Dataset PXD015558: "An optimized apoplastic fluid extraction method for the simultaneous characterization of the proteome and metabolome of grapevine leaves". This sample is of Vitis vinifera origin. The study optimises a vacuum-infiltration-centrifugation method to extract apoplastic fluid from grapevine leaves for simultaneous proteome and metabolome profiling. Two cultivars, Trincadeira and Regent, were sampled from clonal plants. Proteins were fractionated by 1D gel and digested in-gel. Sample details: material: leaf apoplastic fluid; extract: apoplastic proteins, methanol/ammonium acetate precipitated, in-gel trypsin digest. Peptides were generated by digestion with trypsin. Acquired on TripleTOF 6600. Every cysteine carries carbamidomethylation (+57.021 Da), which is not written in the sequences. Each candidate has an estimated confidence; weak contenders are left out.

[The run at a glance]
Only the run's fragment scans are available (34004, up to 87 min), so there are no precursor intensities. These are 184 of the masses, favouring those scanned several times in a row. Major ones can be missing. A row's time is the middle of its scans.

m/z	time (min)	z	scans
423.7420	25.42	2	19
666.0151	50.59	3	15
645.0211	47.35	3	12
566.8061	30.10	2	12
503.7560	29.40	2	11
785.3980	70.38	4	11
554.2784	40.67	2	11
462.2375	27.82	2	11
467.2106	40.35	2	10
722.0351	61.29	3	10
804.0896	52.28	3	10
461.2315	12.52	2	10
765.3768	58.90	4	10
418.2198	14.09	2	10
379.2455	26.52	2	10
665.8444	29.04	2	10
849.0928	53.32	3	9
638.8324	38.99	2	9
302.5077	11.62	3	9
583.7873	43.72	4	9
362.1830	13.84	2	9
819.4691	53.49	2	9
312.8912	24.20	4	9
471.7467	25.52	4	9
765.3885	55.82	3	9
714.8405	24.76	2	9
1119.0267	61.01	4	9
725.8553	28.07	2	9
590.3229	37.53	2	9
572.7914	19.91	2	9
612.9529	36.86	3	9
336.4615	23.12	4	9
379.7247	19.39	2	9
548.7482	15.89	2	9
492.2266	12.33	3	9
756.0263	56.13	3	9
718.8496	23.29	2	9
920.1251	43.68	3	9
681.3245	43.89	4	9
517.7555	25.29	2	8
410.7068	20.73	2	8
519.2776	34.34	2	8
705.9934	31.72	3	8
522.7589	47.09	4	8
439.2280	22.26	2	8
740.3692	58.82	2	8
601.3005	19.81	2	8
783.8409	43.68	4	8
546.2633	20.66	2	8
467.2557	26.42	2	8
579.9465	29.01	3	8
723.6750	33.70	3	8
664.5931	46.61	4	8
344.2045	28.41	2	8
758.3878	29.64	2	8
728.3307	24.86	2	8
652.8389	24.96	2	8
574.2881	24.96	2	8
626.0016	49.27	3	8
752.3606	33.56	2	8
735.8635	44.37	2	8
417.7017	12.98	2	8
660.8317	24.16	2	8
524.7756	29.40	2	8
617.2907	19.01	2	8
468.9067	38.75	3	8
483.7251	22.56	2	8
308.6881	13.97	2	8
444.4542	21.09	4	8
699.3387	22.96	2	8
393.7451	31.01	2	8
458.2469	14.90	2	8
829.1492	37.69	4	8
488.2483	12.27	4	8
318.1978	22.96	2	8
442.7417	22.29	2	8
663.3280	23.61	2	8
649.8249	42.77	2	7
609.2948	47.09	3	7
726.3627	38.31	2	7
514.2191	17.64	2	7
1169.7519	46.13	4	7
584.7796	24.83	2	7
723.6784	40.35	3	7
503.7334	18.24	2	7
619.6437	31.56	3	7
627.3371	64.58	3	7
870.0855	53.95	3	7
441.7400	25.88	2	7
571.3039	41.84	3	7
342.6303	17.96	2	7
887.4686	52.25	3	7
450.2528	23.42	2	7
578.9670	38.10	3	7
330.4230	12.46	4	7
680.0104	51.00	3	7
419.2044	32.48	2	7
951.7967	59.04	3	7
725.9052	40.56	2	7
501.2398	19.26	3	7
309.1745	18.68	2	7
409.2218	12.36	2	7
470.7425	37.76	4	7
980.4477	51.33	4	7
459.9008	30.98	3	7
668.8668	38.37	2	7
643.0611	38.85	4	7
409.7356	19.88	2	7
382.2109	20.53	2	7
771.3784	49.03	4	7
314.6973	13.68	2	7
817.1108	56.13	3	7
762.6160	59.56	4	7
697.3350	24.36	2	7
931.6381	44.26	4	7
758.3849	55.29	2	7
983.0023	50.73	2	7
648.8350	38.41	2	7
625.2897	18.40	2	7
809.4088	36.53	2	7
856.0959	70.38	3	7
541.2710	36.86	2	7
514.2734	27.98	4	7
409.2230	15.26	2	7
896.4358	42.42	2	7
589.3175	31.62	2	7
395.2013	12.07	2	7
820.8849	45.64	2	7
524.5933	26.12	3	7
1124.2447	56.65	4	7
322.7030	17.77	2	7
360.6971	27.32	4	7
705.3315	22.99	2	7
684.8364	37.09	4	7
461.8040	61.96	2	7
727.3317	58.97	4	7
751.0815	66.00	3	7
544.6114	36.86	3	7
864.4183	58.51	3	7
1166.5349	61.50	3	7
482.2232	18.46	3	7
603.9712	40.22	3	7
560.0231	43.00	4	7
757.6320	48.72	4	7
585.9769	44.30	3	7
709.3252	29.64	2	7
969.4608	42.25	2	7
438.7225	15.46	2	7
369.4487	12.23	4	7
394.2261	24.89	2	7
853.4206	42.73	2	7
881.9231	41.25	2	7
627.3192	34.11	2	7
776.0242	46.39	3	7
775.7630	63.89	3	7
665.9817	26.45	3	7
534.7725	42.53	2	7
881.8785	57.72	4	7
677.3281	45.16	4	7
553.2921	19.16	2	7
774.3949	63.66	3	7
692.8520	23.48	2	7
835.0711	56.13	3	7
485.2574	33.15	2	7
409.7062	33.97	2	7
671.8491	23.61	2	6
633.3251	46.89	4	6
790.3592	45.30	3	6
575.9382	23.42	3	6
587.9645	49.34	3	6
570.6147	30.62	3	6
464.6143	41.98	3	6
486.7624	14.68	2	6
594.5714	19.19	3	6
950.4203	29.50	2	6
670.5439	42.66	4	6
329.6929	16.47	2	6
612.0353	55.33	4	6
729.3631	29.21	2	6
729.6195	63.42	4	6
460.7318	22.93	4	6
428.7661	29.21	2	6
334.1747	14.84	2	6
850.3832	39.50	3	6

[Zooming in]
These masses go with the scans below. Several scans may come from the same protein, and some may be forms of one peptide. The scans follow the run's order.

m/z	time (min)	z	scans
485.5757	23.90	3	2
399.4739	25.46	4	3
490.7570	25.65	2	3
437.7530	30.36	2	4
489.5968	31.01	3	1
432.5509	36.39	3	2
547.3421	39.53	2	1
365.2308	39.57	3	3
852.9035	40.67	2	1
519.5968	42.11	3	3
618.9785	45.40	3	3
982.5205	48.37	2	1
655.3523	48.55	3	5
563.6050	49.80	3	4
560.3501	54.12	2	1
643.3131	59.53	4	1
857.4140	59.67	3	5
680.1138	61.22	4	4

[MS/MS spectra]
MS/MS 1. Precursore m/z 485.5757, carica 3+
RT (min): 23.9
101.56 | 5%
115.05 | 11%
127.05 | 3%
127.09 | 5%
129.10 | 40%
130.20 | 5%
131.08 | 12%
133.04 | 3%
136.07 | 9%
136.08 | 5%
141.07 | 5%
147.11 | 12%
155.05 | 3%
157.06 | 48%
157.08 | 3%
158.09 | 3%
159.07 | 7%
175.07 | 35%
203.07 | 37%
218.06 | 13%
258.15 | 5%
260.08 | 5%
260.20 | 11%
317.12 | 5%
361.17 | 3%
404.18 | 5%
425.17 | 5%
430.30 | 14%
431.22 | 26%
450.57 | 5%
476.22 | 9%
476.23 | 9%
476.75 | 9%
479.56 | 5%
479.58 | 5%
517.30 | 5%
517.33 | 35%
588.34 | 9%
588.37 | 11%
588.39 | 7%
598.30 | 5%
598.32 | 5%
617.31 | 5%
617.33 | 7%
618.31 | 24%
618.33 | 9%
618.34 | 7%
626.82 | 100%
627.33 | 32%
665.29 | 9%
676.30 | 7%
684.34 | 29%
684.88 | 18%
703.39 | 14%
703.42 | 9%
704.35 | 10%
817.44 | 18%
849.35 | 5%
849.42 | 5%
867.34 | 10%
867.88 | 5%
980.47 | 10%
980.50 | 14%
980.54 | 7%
Proposed sequence: SDGSKYNDASGILK (prob. 0.99)
Source protein: Beta-hexosaminidase (VitviT2T_010543, A0ABY9C923)
Fragment matches:
626.82 y12²⁺
129.10 y1-H2O
203.07 b2
175.07 a2
517.33 y5
684.34 y13²⁺
817.44 y8
980.50 y9
703.39 y7
430.30 y4
147.11 y1
131.08 int(AS-CO)
260.20 y2
588.37 y6
867.34 b8
136.07 imm(Y)
159.07 int(AS)
141.07 int(AS-H2O)
258.15 int(SGI)
260.08 b3
425.17 b8-H2O²⁺
598.32 y11²⁺

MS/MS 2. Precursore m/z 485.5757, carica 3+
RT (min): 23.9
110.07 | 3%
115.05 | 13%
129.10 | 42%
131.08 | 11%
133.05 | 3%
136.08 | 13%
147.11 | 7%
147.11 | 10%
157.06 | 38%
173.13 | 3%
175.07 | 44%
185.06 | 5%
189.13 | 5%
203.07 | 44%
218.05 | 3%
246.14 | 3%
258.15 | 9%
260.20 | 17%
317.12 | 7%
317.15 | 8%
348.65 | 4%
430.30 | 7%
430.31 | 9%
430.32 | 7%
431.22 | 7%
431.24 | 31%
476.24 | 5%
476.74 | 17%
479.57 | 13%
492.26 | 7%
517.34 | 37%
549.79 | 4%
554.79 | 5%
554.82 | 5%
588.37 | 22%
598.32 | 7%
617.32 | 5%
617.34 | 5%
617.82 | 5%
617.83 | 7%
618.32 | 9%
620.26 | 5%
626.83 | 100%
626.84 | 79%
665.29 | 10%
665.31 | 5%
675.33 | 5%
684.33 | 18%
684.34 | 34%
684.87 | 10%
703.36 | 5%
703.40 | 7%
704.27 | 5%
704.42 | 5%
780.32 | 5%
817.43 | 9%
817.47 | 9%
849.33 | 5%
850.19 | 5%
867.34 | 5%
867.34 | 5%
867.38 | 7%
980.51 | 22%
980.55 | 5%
Same precursor as scan 1 and at about the same time. Recurring here: that scan's y5, y6, y7, y8, y9, y11²⁺, y12²⁺ and y13²⁺.
Proposed sequence: SDGSKYNDASGILK (prob. 0.99)
Source protein: Beta-hexosaminidase (VitviT2T_010543, A0ABY9C923)
Fragment matches:
626.83 y12²⁺
203.07 b2
175.07 a2
129.10 y1-H2O
517.34 y5
684.34 y13²⁺
588.37 y6
980.51 y9
260.20 y2
136.08 imm(Y)
479.57 p-H2O³⁺
147.11 y1
258.15 int(SGI)
817.43 y8
618.32 y12-NH3²⁺
430.30 y4
598.32 y11²⁺
617.83 y12-H2O²⁺
703.40 y7
185.06 b2-H2O
554.79 y10²⁺
620.26 b6-H2O
675.33 y13-H2O²⁺
849.33 b8-H2O
867.34 b8

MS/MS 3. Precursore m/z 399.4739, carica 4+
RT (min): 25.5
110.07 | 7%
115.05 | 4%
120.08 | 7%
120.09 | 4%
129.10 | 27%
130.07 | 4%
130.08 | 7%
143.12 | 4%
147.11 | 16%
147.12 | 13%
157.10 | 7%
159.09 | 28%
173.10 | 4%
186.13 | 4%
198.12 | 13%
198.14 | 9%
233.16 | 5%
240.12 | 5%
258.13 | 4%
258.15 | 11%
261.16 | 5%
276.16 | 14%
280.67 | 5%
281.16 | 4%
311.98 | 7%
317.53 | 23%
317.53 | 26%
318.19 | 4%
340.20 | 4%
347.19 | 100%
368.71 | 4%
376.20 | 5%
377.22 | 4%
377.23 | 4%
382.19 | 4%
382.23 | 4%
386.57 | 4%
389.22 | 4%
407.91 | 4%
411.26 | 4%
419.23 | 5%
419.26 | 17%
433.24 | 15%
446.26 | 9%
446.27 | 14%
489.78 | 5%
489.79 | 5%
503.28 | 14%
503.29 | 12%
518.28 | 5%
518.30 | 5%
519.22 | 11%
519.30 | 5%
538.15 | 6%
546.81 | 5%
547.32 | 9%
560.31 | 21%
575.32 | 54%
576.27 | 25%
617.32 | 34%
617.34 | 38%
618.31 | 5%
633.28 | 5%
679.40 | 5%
Proposed sequence: KTVVHNWLGGGVAEK (prob. 0.99)
Source protein: Beta-hexosaminidase (VitviT2T_010543, A0ABY9C923)
Fragment matches:
347.19 y3
575.32 b11²⁺
617.32 y7
159.09 imm(W)
129.10 y1-H2O
560.31 y6
147.11 y1
433.24 b7²⁺
276.16 y2
503.28 y5
258.15 y2-H2O
446.26 y4
547.32 b5-H2O
110.07 imm(H)
130.08 y1-NH3
157.10 int(GV)
489.78 b8²⁺
518.28 b9²⁺
546.81 b10²⁺
679.40 b6
130.07 y2-NH3²⁺
340.20 b6²⁺
411.26 b4-NH3

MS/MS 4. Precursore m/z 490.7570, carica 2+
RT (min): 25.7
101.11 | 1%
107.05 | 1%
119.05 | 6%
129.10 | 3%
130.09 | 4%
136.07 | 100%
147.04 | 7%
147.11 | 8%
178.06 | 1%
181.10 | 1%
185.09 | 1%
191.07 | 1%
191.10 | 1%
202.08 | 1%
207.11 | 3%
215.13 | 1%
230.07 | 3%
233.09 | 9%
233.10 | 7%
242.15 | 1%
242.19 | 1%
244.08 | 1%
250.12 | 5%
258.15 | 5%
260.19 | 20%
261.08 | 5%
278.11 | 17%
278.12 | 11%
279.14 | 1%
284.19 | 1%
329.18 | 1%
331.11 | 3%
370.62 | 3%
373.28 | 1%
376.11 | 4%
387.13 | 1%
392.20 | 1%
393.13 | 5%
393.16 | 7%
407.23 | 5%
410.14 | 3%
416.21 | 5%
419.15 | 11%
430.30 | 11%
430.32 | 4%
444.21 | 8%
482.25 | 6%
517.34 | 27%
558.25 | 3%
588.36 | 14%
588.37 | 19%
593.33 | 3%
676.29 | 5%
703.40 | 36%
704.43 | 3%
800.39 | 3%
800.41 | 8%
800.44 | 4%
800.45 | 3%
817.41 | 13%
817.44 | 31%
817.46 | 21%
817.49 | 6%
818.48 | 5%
Against scan 1, the neutral mass is about 474.21 Da lighter. Shared peaks include scan 1's y1, y2, y4, y5, y6, y7 and y8. Moved by the same mass: that scan's b8 to 393.13 (b3 here).
Proposed sequence: YNDASGILK (prob. 0.99)
Source protein: Beta-hexosaminidase (VitviT2T_010543, A0ABY9C923)
Fragment matches:
136.07 imm(Y)
703.40 y7
817.44 y8
517.34 y5
260.19 y2
588.37 y6
278.11 b2
430.30 y4
147.11 y1
800.41 y8-NH3
482.25 p-NH3²⁺
250.12 a2
258.15 int(SGI)
261.08 b2-NH3
393.13 b3
130.09 y1-NH3
376.11 b3-NH3
129.10 y1-H2O
230.07 int(ND)
101.11 imm(K)
202.08 int(ND-CO)
242.19 y2-H2O
284.19 int(GIL)
329.18 int(ASGI)
373.28 y3

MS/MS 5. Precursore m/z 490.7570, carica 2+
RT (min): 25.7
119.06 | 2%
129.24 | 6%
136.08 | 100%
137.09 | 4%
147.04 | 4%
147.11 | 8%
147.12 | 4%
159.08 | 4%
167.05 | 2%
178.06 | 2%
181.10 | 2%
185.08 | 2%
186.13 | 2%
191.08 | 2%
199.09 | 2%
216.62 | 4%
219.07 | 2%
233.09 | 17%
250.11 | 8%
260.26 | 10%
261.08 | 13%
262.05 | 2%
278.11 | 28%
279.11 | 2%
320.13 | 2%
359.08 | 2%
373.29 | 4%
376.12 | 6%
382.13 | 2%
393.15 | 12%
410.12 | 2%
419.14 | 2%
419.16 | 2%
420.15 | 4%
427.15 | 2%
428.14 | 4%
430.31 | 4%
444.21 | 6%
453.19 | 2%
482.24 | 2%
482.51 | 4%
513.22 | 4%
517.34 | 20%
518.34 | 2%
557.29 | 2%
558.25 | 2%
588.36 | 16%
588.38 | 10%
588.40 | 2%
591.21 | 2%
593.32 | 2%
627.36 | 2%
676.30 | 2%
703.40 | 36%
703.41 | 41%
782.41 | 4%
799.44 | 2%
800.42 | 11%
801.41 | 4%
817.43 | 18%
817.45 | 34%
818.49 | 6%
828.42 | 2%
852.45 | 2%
The same precursor as scan 4 and at about the same time. Shared peaks include that scan's b2, y3, y4, y5, y6, y7 and y8.
Proposed sequence: YNDASGILK (prob. 0.99)
Source protein: Beta-hexosaminidase (VitviT2T_010543, A0ABY9C923)
Fragment matches:
136.08 imm(Y)
703.40 y7
817.45 y8
278.11 b2
517.34 y5
261.08 b2-NH3
393.15 b3
800.42 y8-NH3
588.38 y6
147.11 y1
250.11 a2
376.12 b3-NH3
159.08 int(AS)
373.29 y3
430.31 y4
482.24 p-NH3²⁺
518.34 y5 isotope
591.21 b6-NH3
799.44 y8-H2O

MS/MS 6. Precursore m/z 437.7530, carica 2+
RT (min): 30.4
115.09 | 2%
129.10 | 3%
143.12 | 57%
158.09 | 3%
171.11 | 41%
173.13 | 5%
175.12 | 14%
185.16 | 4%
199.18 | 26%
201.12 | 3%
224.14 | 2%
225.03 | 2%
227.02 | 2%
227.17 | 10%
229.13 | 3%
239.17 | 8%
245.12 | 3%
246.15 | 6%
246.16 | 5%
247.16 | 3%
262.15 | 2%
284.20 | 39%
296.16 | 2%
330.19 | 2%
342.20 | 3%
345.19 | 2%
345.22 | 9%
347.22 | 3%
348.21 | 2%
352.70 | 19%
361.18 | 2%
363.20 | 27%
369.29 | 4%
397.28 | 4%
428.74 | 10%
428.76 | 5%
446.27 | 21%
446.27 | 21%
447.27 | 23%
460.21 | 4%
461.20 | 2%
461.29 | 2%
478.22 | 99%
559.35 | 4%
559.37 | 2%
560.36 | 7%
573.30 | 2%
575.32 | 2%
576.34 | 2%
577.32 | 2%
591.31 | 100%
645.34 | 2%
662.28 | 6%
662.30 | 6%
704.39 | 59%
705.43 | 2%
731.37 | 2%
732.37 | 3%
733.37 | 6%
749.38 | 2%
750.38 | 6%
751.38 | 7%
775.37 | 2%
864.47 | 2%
Proposed sequence: GLLIDTSR (prob. 0.99)
Source protein: Beta-hexosaminidase (VitviT2T_010543, A0ABY9C923)
Fragment matches:
591.31 y5
478.22 y4
704.39 y6
143.12 a2
171.11 b2
284.20 b3
363.20 y3
199.18 int(LL-CO)
352.70 y6²⁺
175.12 y1
428.74 p-H2O²⁺
227.17 int(LL)
397.28 b4
369.29 a4
460.21 y4-H2O
245.12 y2-NH3
158.09 y1-NH3
342.20 int(LID)
461.20 y4-NH3
573.30 y5-H2O
262.15 y2
296.16 y5²⁺
345.19 y3-H2O
Probably mixed in: KAFIDSSITVAR, charge 3, m/z 436.58; its peaks: y2 246.15, y3 345.22, y4 446.27, y5 559.35, b5 575.32, b7 749.38

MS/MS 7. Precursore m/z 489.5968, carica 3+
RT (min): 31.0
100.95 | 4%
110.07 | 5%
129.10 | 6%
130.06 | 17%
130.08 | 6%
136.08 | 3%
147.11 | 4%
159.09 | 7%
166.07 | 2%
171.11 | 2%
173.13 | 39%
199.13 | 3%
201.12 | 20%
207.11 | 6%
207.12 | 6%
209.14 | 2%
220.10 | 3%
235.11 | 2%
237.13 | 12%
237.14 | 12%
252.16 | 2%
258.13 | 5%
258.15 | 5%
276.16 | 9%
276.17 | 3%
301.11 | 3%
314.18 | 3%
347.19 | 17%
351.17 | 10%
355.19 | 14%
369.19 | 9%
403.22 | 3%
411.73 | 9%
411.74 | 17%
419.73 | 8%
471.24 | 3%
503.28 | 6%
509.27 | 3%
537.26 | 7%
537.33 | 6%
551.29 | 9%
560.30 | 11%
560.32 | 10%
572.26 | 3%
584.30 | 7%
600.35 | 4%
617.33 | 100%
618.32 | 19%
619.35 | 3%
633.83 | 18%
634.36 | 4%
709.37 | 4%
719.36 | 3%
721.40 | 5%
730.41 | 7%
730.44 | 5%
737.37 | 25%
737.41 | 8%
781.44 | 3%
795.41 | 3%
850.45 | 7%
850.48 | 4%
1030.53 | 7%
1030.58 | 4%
Relative to scan 3, this peptide measures about 128.10 Da lighter. Recurring here: that scan's y1, y2, y3, y5, y6 and y7. Shifted by that mass, divided by the ion's charge: that scan's b6 to 551.29 (b5 here), b7²⁺ to 369.19 (b6²⁺ here).
Proposed sequence: TVVHNWLGGGVAEK (prob. 0.99)
Source protein: Beta-hexosaminidase (VitviT2T_010543, A0ABY9C923)
Fragment matches:
617.33 y7
173.13 a2
737.37 b6
201.12 b2
633.83 y12²⁺
130.06 y2-NH3²⁺
347.19 y3
237.14 int(VH)
560.30 y6
351.17 int(VHN)
369.19 b6²⁺
276.16 y2
551.29 b5
159.09 imm(W)
1030.53 y10
584.30 y11²⁺
730.41 y8
850.45 b7
537.26 int(VHNW)
129.10 y1-H2O
503.28 y5
130.08 y1-NH3
258.15 y2-H2O
110.07 imm(H)
147.11 y1
709.37 a6
471.24 int(NWLG)
719.36 b6-H2O
171.11 int(LG)
209.14 int(VH-CO)

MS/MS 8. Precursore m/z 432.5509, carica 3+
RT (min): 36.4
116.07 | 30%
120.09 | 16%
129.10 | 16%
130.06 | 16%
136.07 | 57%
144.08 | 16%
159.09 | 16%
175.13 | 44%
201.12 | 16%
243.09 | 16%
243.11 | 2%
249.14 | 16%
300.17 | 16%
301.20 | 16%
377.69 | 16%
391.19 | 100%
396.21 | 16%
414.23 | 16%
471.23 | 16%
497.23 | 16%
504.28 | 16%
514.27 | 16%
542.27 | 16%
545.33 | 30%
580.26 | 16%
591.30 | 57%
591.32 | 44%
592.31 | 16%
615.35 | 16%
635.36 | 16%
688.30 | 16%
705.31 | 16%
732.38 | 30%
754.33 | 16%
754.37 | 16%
Proposed sequence: LWNGAYSISER (prob. 0.99)
Source protein: Beta-hexosaminidase (VitviT2T_010543, A0ABY9C923)
Fragment matches:
391.19 y3
136.07 imm(Y)
591.32 y5
300.17 b2
377.69 y6²⁺
396.21 b3-H2O
471.23 b4
504.28 y4
514.27 a5
542.27 b5
592.31 y5 isotope
688.30 b6-NH3
705.31 b6
754.37 y6

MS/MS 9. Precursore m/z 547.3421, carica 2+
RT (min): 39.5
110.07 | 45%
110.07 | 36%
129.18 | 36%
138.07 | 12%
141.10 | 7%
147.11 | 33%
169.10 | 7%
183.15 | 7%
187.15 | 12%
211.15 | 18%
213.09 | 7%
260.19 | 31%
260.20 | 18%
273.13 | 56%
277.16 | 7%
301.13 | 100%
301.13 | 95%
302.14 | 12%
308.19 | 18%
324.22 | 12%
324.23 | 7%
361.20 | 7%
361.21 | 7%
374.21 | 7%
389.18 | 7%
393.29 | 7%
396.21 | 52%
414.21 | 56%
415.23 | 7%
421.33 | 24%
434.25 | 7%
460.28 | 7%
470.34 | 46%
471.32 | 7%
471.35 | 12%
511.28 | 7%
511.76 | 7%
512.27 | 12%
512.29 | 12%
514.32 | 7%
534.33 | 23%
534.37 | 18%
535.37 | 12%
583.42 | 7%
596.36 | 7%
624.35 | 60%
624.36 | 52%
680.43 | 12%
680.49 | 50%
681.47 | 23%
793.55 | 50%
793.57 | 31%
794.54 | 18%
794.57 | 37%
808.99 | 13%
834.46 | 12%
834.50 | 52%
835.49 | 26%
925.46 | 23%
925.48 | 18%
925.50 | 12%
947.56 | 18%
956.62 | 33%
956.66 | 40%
Proposed sequence: HYLPLPIIK (prob. 0.99)
Source protein: Beta-hexosaminidase (VitviT2T_010543, A0ABY9C923)
Fragment matches:
301.13 b2
624.35 b5
273.13 a2
414.21 b3
396.21 b3-H2O
834.50 b7
680.49 y6
793.55 y7
470.34 y4
110.07 imm(H)
147.11 y1
956.62 y8
260.19 y2
211.15 int(LP)
308.19 int(PLP)
947.56 b8
324.22 int(LPL)
183.15 int(LP-CO)
277.16 int(YL)
361.21 b6²⁺
511.28 b4
583.42 y5
596.36 a5

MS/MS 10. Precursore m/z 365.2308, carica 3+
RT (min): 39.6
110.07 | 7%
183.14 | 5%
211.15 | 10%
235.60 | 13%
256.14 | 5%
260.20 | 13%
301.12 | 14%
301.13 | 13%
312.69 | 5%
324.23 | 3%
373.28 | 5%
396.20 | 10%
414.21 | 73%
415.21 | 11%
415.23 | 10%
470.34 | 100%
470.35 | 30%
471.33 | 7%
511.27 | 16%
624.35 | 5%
The same neutral mass as scan 9, at another charge and at about the same time. The peaks in common include that scan's b2, b3, b4, b5, y2 and y4.
Proposed sequence: HYLPLPIIK (prob. 0.99)
Source protein: Beta-hexosaminidase (VitviT2T_010543, A0ABY9C923)
Fragment matches:
470.34 y4
414.21 b3
511.27 b4
260.20 y2
301.13 b2
415.21 b3 isotope
211.15 int(LP)
396.20 b3-H2O
110.07 imm(H)
256.14 b4²⁺
312.69 b5²⁺
373.28 y3
624.35 b5
324.23 int(LPL)

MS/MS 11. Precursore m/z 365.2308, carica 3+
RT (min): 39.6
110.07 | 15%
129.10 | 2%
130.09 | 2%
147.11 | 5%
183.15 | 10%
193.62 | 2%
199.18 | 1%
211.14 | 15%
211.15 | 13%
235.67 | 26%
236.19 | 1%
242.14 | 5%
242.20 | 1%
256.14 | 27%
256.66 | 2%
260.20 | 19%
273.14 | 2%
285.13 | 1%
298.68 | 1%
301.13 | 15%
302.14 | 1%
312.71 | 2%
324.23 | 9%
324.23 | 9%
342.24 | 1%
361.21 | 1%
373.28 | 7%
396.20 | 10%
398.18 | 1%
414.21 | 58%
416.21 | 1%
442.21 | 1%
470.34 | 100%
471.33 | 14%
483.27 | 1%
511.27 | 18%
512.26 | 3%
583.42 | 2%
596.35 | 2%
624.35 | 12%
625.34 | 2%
Same precursor as scan 10 and at about the same time. Shared peaks include scan 10's b2, b3, b4, b4²⁺, b5, y2, y3 and y4.
Proposed sequence: HYLPLPIIK (prob. 0.99)
Source protein: Beta-hexosaminidase (VitviT2T_010543, A0ABY9C923)
Fragment matches:
470.34 y4
414.21 b3
256.14 b4²⁺
235.67 y4²⁺
260.20 y2
511.27 b4
211.14 int(LP)
301.13 b2
110.07 imm(H)
471.33 y4 isotope
624.35 b5
183.15 int(LP-CO)
396.20 b3-H2O
324.23 int(LPL)
373.28 y3
147.11 y1
130.09 y1-NH3
583.42 y5
129.10 y1-H2O
273.14 a2
596.35 a5
361.21 b6²⁺

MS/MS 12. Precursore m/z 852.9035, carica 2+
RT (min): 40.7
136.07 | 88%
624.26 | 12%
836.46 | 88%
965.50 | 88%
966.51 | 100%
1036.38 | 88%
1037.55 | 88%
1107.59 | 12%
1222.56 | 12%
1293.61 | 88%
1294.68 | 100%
Proposed sequence: YTM[Oxidation]ADAAEIVSYAQR (prob. 0.90)
Source protein: Beta-hexosaminidase (VitviT2T_010543, A0ABY9C923)
Fragment matches:
966.51 y8 isotope
136.07 imm(Y)
836.46 y7
965.50 y8
1293.61 y12
1107.59 y10
1222.56 y11

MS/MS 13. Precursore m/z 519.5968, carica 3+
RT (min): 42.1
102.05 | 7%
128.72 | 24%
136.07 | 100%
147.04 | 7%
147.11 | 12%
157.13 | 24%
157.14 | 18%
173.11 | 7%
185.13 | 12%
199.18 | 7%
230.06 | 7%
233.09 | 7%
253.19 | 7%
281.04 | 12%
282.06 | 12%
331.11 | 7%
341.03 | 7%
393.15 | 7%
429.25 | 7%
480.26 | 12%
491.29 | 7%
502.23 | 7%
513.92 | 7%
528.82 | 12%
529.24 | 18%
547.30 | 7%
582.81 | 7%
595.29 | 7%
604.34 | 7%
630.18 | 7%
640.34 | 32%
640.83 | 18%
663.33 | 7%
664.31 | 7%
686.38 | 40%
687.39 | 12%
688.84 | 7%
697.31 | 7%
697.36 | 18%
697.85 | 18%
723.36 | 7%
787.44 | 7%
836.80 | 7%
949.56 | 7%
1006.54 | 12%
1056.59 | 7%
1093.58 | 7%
Proposed sequence: YNDASGILKDAFSR (prob. 0.99)
Source protein: Beta-hexosaminidase (VitviT2T_010543, A0ABY9C923)
Fragment matches:
136.07 imm(Y)
640.34 y12²⁺
640.83 y12²⁺ isotope
697.36 y13²⁺
697.85 y13²⁺ isotope
480.26 y4
1006.54 y9
393.15 b3
513.92 p-NH3³⁺
547.30 y10²⁺
582.81 y11²⁺
595.29 y5
688.84 y13-NH3²⁺
723.36 y6
949.56 y8
1093.58 y10

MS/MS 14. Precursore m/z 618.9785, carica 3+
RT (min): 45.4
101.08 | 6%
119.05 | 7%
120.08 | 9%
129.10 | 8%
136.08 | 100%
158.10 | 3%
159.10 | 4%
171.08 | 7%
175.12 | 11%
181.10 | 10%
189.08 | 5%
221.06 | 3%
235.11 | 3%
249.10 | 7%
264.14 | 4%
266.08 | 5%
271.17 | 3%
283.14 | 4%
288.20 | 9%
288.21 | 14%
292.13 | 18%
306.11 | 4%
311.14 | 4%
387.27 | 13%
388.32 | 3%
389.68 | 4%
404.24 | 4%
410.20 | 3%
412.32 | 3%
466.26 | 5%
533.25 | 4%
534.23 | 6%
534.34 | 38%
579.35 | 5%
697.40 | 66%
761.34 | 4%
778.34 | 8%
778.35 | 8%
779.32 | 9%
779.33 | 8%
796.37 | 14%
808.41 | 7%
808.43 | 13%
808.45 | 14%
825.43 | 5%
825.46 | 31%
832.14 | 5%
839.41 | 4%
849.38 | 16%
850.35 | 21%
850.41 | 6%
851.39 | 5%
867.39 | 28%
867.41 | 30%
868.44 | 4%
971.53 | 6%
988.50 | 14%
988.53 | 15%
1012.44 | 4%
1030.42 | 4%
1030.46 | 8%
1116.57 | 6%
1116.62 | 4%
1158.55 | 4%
Proposed sequence: QHGLDTSGAYQYFVLR (prob. 0.99)
Source protein: Beta-hexosaminidase (VitviT2T_010543, A0ABY9C923)
Fragment matches:
136.08 imm(Y)
697.40 y5
534.34 y4
825.46 y6
867.39 b9
850.35 b9-NH3
292.13 int(YQ)
849.38 b9-H2O
988.53 y7
796.37 b8
808.43 y6-NH3
387.27 y3
175.12 y1
288.20 y2
779.33 b8-NH3
1030.46 b10
778.35 b8-H2O
249.10 b2-NH3
1116.57 y9
534.23 b5-NH3
533.25 b5-H2O
264.14 int(YQ-CO)
283.14 int(YF-CO)
306.11 b3-NH3
311.14 int(YF)
389.68 b8-H2O²⁺
839.41 a9
1012.44 b10-H2O
1158.55 b11
158.10 y1-NH3
235.11 int(AY)
271.17 y2-NH3
410.20 int(YFV)

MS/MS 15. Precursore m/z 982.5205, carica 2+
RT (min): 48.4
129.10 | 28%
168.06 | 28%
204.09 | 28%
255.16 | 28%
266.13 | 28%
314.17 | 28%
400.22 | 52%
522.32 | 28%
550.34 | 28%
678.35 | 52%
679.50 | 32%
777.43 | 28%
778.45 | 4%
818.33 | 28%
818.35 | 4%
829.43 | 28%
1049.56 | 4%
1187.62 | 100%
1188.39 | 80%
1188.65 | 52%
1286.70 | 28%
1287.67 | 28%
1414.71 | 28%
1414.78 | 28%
Proposed sequence: AIEVHQVPWYIIDQPR (prob. 0.90)
Source protein: Beta-hexosaminidase (VitviT2T_010543, A0ABY9C923)
Fragment matches:
1187.62 y9
400.22 y3
678.35 b6
314.17 b3
777.43 b7
1286.70 y10
1414.78 y11

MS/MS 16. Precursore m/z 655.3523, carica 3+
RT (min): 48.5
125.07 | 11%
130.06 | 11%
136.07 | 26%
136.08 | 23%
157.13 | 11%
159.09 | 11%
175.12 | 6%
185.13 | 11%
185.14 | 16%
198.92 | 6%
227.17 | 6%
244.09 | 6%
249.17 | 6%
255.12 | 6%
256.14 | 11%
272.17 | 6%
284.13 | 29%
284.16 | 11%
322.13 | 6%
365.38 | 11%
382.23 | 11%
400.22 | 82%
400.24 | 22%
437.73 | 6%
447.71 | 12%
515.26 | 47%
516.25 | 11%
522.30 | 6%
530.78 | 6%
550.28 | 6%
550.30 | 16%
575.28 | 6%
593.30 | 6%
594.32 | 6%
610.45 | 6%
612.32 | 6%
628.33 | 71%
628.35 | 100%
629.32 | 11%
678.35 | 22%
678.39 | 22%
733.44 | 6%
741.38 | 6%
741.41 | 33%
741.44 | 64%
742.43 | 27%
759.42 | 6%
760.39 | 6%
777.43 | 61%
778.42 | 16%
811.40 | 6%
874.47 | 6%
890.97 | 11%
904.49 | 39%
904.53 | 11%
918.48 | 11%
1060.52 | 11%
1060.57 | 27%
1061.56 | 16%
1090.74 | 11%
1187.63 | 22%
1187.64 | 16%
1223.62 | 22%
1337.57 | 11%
The same neutral mass as scan 15, in a different charge state and at about the same time. Shared peaks include that scan's b6, b7, y3 and y9.
Proposed sequence: AIEVHQVPWYIIDQPR (prob. 0.99)
Source protein: Beta-hexosaminidase (VitviT2T_010543, A0ABY9C923)
Fragment matches:
628.35 y5
400.22 y3
741.44 y6
777.43 b7
515.26 y4
904.49 y7
284.13 int(PW)
1060.57 b9
742.43 y6 isotope
678.35 b6
1187.63 y9
1223.62 b10
550.30 b5
778.42 b7 isotope
1061.56 b9 isotope
157.13 a2
185.13 b2
256.14 int(PW-CO)
175.12 y1
244.09 int(DQ)
272.17 y2
437.73 b8²⁺
522.30 a5
530.78 b9²⁺
594.32 y9²⁺
612.32 b10²⁺
759.42 b7-H2O
760.39 b7-NH3
874.47 b8

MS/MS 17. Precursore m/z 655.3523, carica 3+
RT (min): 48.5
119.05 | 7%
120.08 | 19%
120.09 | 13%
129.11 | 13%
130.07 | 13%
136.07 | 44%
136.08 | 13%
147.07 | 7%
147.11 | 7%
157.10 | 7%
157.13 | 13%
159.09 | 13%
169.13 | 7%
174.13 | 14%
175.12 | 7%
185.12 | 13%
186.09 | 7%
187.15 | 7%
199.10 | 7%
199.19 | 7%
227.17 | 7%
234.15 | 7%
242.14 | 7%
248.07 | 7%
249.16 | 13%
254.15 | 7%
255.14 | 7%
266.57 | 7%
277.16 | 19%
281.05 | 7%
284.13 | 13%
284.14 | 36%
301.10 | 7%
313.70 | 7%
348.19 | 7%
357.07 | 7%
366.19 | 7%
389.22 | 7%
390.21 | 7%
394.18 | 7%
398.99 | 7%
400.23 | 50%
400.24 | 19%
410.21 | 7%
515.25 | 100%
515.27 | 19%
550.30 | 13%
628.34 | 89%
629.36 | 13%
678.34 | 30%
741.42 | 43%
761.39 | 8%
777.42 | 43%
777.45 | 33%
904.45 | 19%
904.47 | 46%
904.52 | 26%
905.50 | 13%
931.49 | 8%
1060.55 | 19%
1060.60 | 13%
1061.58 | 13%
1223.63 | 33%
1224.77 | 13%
The same precursor as scan 16 and at about the same time. Recurring here: that scan's b9, b10, y1, y3, y4, y5, y6 and y7.
Proposed sequence: AIEVHQVPWYIIDQPR (prob. 0.99)
Source protein: Beta-hexosaminidase (VitviT2T_010543, A0ABY9C923)
Fragment matches:
515.25 y4
628.34 y5
400.23 y3
904.47 y7
136.07 imm(Y)
741.42 y6
777.42 b7
284.14 int(PW)
1223.63 b10
678.34 b6
1060.55 b9
157.13 a2
159.09 imm(W)
185.12 b2
550.30 b5
175.12 y1
227.17 int(II)
255.14 y2-NH3
389.22 b7²⁺

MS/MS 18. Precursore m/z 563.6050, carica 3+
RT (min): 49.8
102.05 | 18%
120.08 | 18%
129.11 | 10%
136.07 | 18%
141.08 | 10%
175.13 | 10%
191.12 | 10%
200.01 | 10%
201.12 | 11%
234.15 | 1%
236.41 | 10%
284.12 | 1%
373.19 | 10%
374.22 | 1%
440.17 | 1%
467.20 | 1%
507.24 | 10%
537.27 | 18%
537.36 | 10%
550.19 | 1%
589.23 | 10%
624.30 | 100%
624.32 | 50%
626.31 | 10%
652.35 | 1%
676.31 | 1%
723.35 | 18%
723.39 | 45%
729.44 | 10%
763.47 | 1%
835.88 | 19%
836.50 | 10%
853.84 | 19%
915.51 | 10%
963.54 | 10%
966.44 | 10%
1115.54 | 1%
Proposed sequence: YTMADAAEIVSYAQR (prob. 0.90)
Source protein: Beta-hexosaminidase (VitviT2T_010543, A0ABY9C923)
Fragment matches:
624.32 y5
723.39 y6
102.05 imm(E)
136.07 imm(Y)
175.13 y1
966.44 b9
374.22 y3
467.20 b4

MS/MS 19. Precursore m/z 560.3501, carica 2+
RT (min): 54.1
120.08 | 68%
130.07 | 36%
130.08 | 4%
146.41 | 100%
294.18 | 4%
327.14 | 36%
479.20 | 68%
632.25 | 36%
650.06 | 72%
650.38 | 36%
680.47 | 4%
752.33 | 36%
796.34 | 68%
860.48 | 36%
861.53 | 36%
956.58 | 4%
Proposed sequence: [Delta:H(2)C(2)]-HYLPLPIIK (prob. 0.50); alternatively another sequence or form (prob. 0.50)
Source protein: Beta-hexosaminidase (VitviT2T_010543, A0ABY9C923), if the peptide is right
Fragment matches:
327.14 b2
650.38 b5
860.48 b7
130.08 y1-NH3
680.47 y6

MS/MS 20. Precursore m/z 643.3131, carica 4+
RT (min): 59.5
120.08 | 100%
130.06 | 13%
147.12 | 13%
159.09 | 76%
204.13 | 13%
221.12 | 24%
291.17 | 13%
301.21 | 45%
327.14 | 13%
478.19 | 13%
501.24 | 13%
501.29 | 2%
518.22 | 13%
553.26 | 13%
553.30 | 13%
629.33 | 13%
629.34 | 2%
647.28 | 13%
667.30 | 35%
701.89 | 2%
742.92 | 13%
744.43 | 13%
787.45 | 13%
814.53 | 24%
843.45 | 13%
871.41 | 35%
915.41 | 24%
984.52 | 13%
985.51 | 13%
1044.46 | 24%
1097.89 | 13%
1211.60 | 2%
Proposed sequence: IALSHGYEIINWEETFNDFGSK (prob. 0.90)
Source protein: Beta-hexosaminidase (VitviT2T_010543, A0ABY9C923)
Fragment matches:
120.08 imm(F)
667.30 y6
871.41 b8
915.41 y8
1044.46 y9
147.12 y1
291.17 y3
478.19 int(TFND)
553.26 y5
984.52 b9
1211.60 b11

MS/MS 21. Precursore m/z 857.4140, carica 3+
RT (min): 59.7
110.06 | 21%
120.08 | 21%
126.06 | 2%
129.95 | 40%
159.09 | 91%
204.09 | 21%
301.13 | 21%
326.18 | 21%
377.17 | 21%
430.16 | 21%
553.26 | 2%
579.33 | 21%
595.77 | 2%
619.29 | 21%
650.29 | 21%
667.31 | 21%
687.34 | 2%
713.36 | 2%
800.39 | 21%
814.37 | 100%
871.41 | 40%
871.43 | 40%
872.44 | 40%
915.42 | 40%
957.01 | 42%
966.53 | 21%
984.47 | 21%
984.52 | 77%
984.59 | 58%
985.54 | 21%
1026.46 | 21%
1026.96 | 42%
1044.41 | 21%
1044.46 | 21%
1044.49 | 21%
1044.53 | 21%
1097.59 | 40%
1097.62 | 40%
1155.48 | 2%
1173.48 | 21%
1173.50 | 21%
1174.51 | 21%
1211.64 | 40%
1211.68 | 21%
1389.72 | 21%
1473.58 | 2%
The same neutral mass as scan 20, at another charge and at about the same time. Shared peaks include that scan's b9, y5, y6, y8 and y9.
Proposed sequence: IALSHGYEIINWEETFNDFGSK (prob. 0.99)
Source protein: Beta-hexosaminidase (VitviT2T_010543, A0ABY9C923)
Fragment matches:
814.37 y7
159.09 imm(W)
984.52 b9
871.43 b8
872.44 b8 isotope
915.42 y8
1097.59 b10
1211.64 b11
120.08 imm(F)
301.13 int(NW)
579.33 b6
650.29 y6-NH3
667.31 y6
966.53 b9-H2O
985.54 b9 isotope
1026.46 y9-H2O
1044.46 y9
1173.50 y10
1174.51 y10 isotope
553.26 y5
1155.48 y10-H2O
1473.58 y12

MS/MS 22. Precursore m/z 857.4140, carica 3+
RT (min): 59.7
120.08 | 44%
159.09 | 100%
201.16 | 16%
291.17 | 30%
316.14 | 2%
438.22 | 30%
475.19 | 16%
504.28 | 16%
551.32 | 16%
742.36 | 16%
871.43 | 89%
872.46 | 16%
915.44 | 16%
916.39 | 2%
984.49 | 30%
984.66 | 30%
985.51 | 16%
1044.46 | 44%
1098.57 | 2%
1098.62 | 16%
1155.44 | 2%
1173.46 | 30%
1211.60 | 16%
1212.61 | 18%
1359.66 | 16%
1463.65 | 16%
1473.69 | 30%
The same precursor as scan 21 and at about the same time. The peaks in common include scan 21's b8, y8 and y9.
Proposed sequence: IALSHGYEIINWEETFNDFGSK (prob. 0.90)
Source protein: Beta-hexosaminidase (VitviT2T_010543, A0ABY9C923)
Fragment matches:
159.09 imm(W)
871.43 b8
1044.46 y9
291.17 y3
438.22 y4
984.49 b9
1173.46 y10
1212.61 b21²⁺
504.28 b5-H2O
742.36 b7
915.44 y8
1211.60 b11

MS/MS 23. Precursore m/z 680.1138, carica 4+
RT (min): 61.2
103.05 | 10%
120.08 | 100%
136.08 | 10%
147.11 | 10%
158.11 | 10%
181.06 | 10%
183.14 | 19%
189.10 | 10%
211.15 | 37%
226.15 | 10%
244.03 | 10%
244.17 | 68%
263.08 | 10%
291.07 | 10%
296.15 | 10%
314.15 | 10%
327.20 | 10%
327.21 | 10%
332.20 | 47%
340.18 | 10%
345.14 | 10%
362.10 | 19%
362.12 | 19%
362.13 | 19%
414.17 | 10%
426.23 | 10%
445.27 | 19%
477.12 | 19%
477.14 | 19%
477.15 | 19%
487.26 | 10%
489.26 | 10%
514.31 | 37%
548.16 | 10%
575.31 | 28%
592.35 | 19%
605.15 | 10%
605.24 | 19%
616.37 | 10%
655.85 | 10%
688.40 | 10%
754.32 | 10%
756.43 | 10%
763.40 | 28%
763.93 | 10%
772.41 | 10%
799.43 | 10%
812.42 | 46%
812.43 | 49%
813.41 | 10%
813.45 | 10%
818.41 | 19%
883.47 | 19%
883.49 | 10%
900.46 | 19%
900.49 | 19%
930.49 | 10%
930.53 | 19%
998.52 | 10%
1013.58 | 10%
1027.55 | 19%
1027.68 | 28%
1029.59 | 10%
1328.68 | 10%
Proposed sequence: LNVLHWHIVDTQSFPLEIPSFPK (prob. 0.99)
Source protein: Beta-hexosaminidase (VitviT2T_010543, A0ABY9C923)
Fragment matches:
120.08 imm(F)
244.17 y2
514.31 y9²⁺
575.31 y5
763.40 b6
883.47 b7-NH3
900.46 y16-H2O²⁺
900.49 b7
930.53 y8
1027.55 y9
147.11 y1
327.20 b3
340.18 int(PLE)
345.14 int(DTQ)
487.26 int(FPLE)
655.85 b11-H2O²⁺
688.40 y6
772.41 b13²⁺
799.43 y7-H2O
1013.58 b8
1328.68 b11

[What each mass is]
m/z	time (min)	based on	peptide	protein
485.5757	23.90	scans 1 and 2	SDGSKYNDASGILK	Beta-hexosaminidase (A0ABY9C923)
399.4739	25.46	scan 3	KTVVHNWLGGGVAEK	Beta-hexosaminidase (A0ABY9C923)
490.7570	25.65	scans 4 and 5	YNDASGILK	Beta-hexosaminidase (A0ABY9C923)
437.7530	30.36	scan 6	GLLIDTSR	Beta-hexosaminidase (A0ABY9C923)
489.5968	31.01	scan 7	TVVHNWLGGGVAEK	Beta-hexosaminidase (A0ABY9C923)
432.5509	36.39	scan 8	LWNGAYSISER	Beta-hexosaminidase (A0ABY9C923)
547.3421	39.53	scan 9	HYLPLPIIK	Beta-hexosaminidase (A0ABY9C923)
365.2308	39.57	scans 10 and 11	HYLPLPIIK	Beta-hexosaminidase (A0ABY9C923)
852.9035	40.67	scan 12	YTM[Oxidation]ADAAEIVSYAQR	Beta-hexosaminidase (A0ABY9C923)
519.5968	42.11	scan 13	YNDASGILKDAFSR	Beta-hexosaminidase (A0ABY9C923)
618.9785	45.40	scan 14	QHGLDTSGAYQYFVLR	Beta-hexosaminidase (A0ABY9C923)
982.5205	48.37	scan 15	AIEVHQVPWYIIDQPR	Beta-hexosaminidase (A0ABY9C923)
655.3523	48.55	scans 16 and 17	AIEVHQVPWYIIDQPR	Beta-hexosaminidase (A0ABY9C923)
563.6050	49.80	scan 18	YTMADAAEIVSYAQR	Beta-hexosaminidase (A0ABY9C923)
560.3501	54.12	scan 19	[Delta:H(2)C(2)]-HYLPLPIIK (only a guess)	Beta-hexosaminidase (A0ABY9C923), if the peptide is right
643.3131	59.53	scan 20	IALSHGYEIINWEETFNDFGSK	Beta-hexosaminidase (A0ABY9C923)
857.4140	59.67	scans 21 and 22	IALSHGYEIINWEETFNDFGSK	Beta-hexosaminidase (A0ABY9C923)
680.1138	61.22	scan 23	LNVLHWHIVDTQSFPLEIPSFPK	Beta-hexosaminidase (A0ABY9C923)

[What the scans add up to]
- Scans 1, 2, 3, 4, 5, 6, 7, 8, 9, 10, 11, 12, 13, 14, 15, 16, 17, 18, 20, 21, 22 and 23: 13 peptides of Beta-hexosaminidase (VitviT2T_010543, A0ABY9C923). These scans cover residues 47-65, 153-168, 173-189, 200-248, 334-349, 353-374 and 378-392 of its 522 residues. Scan 19 may belong here too.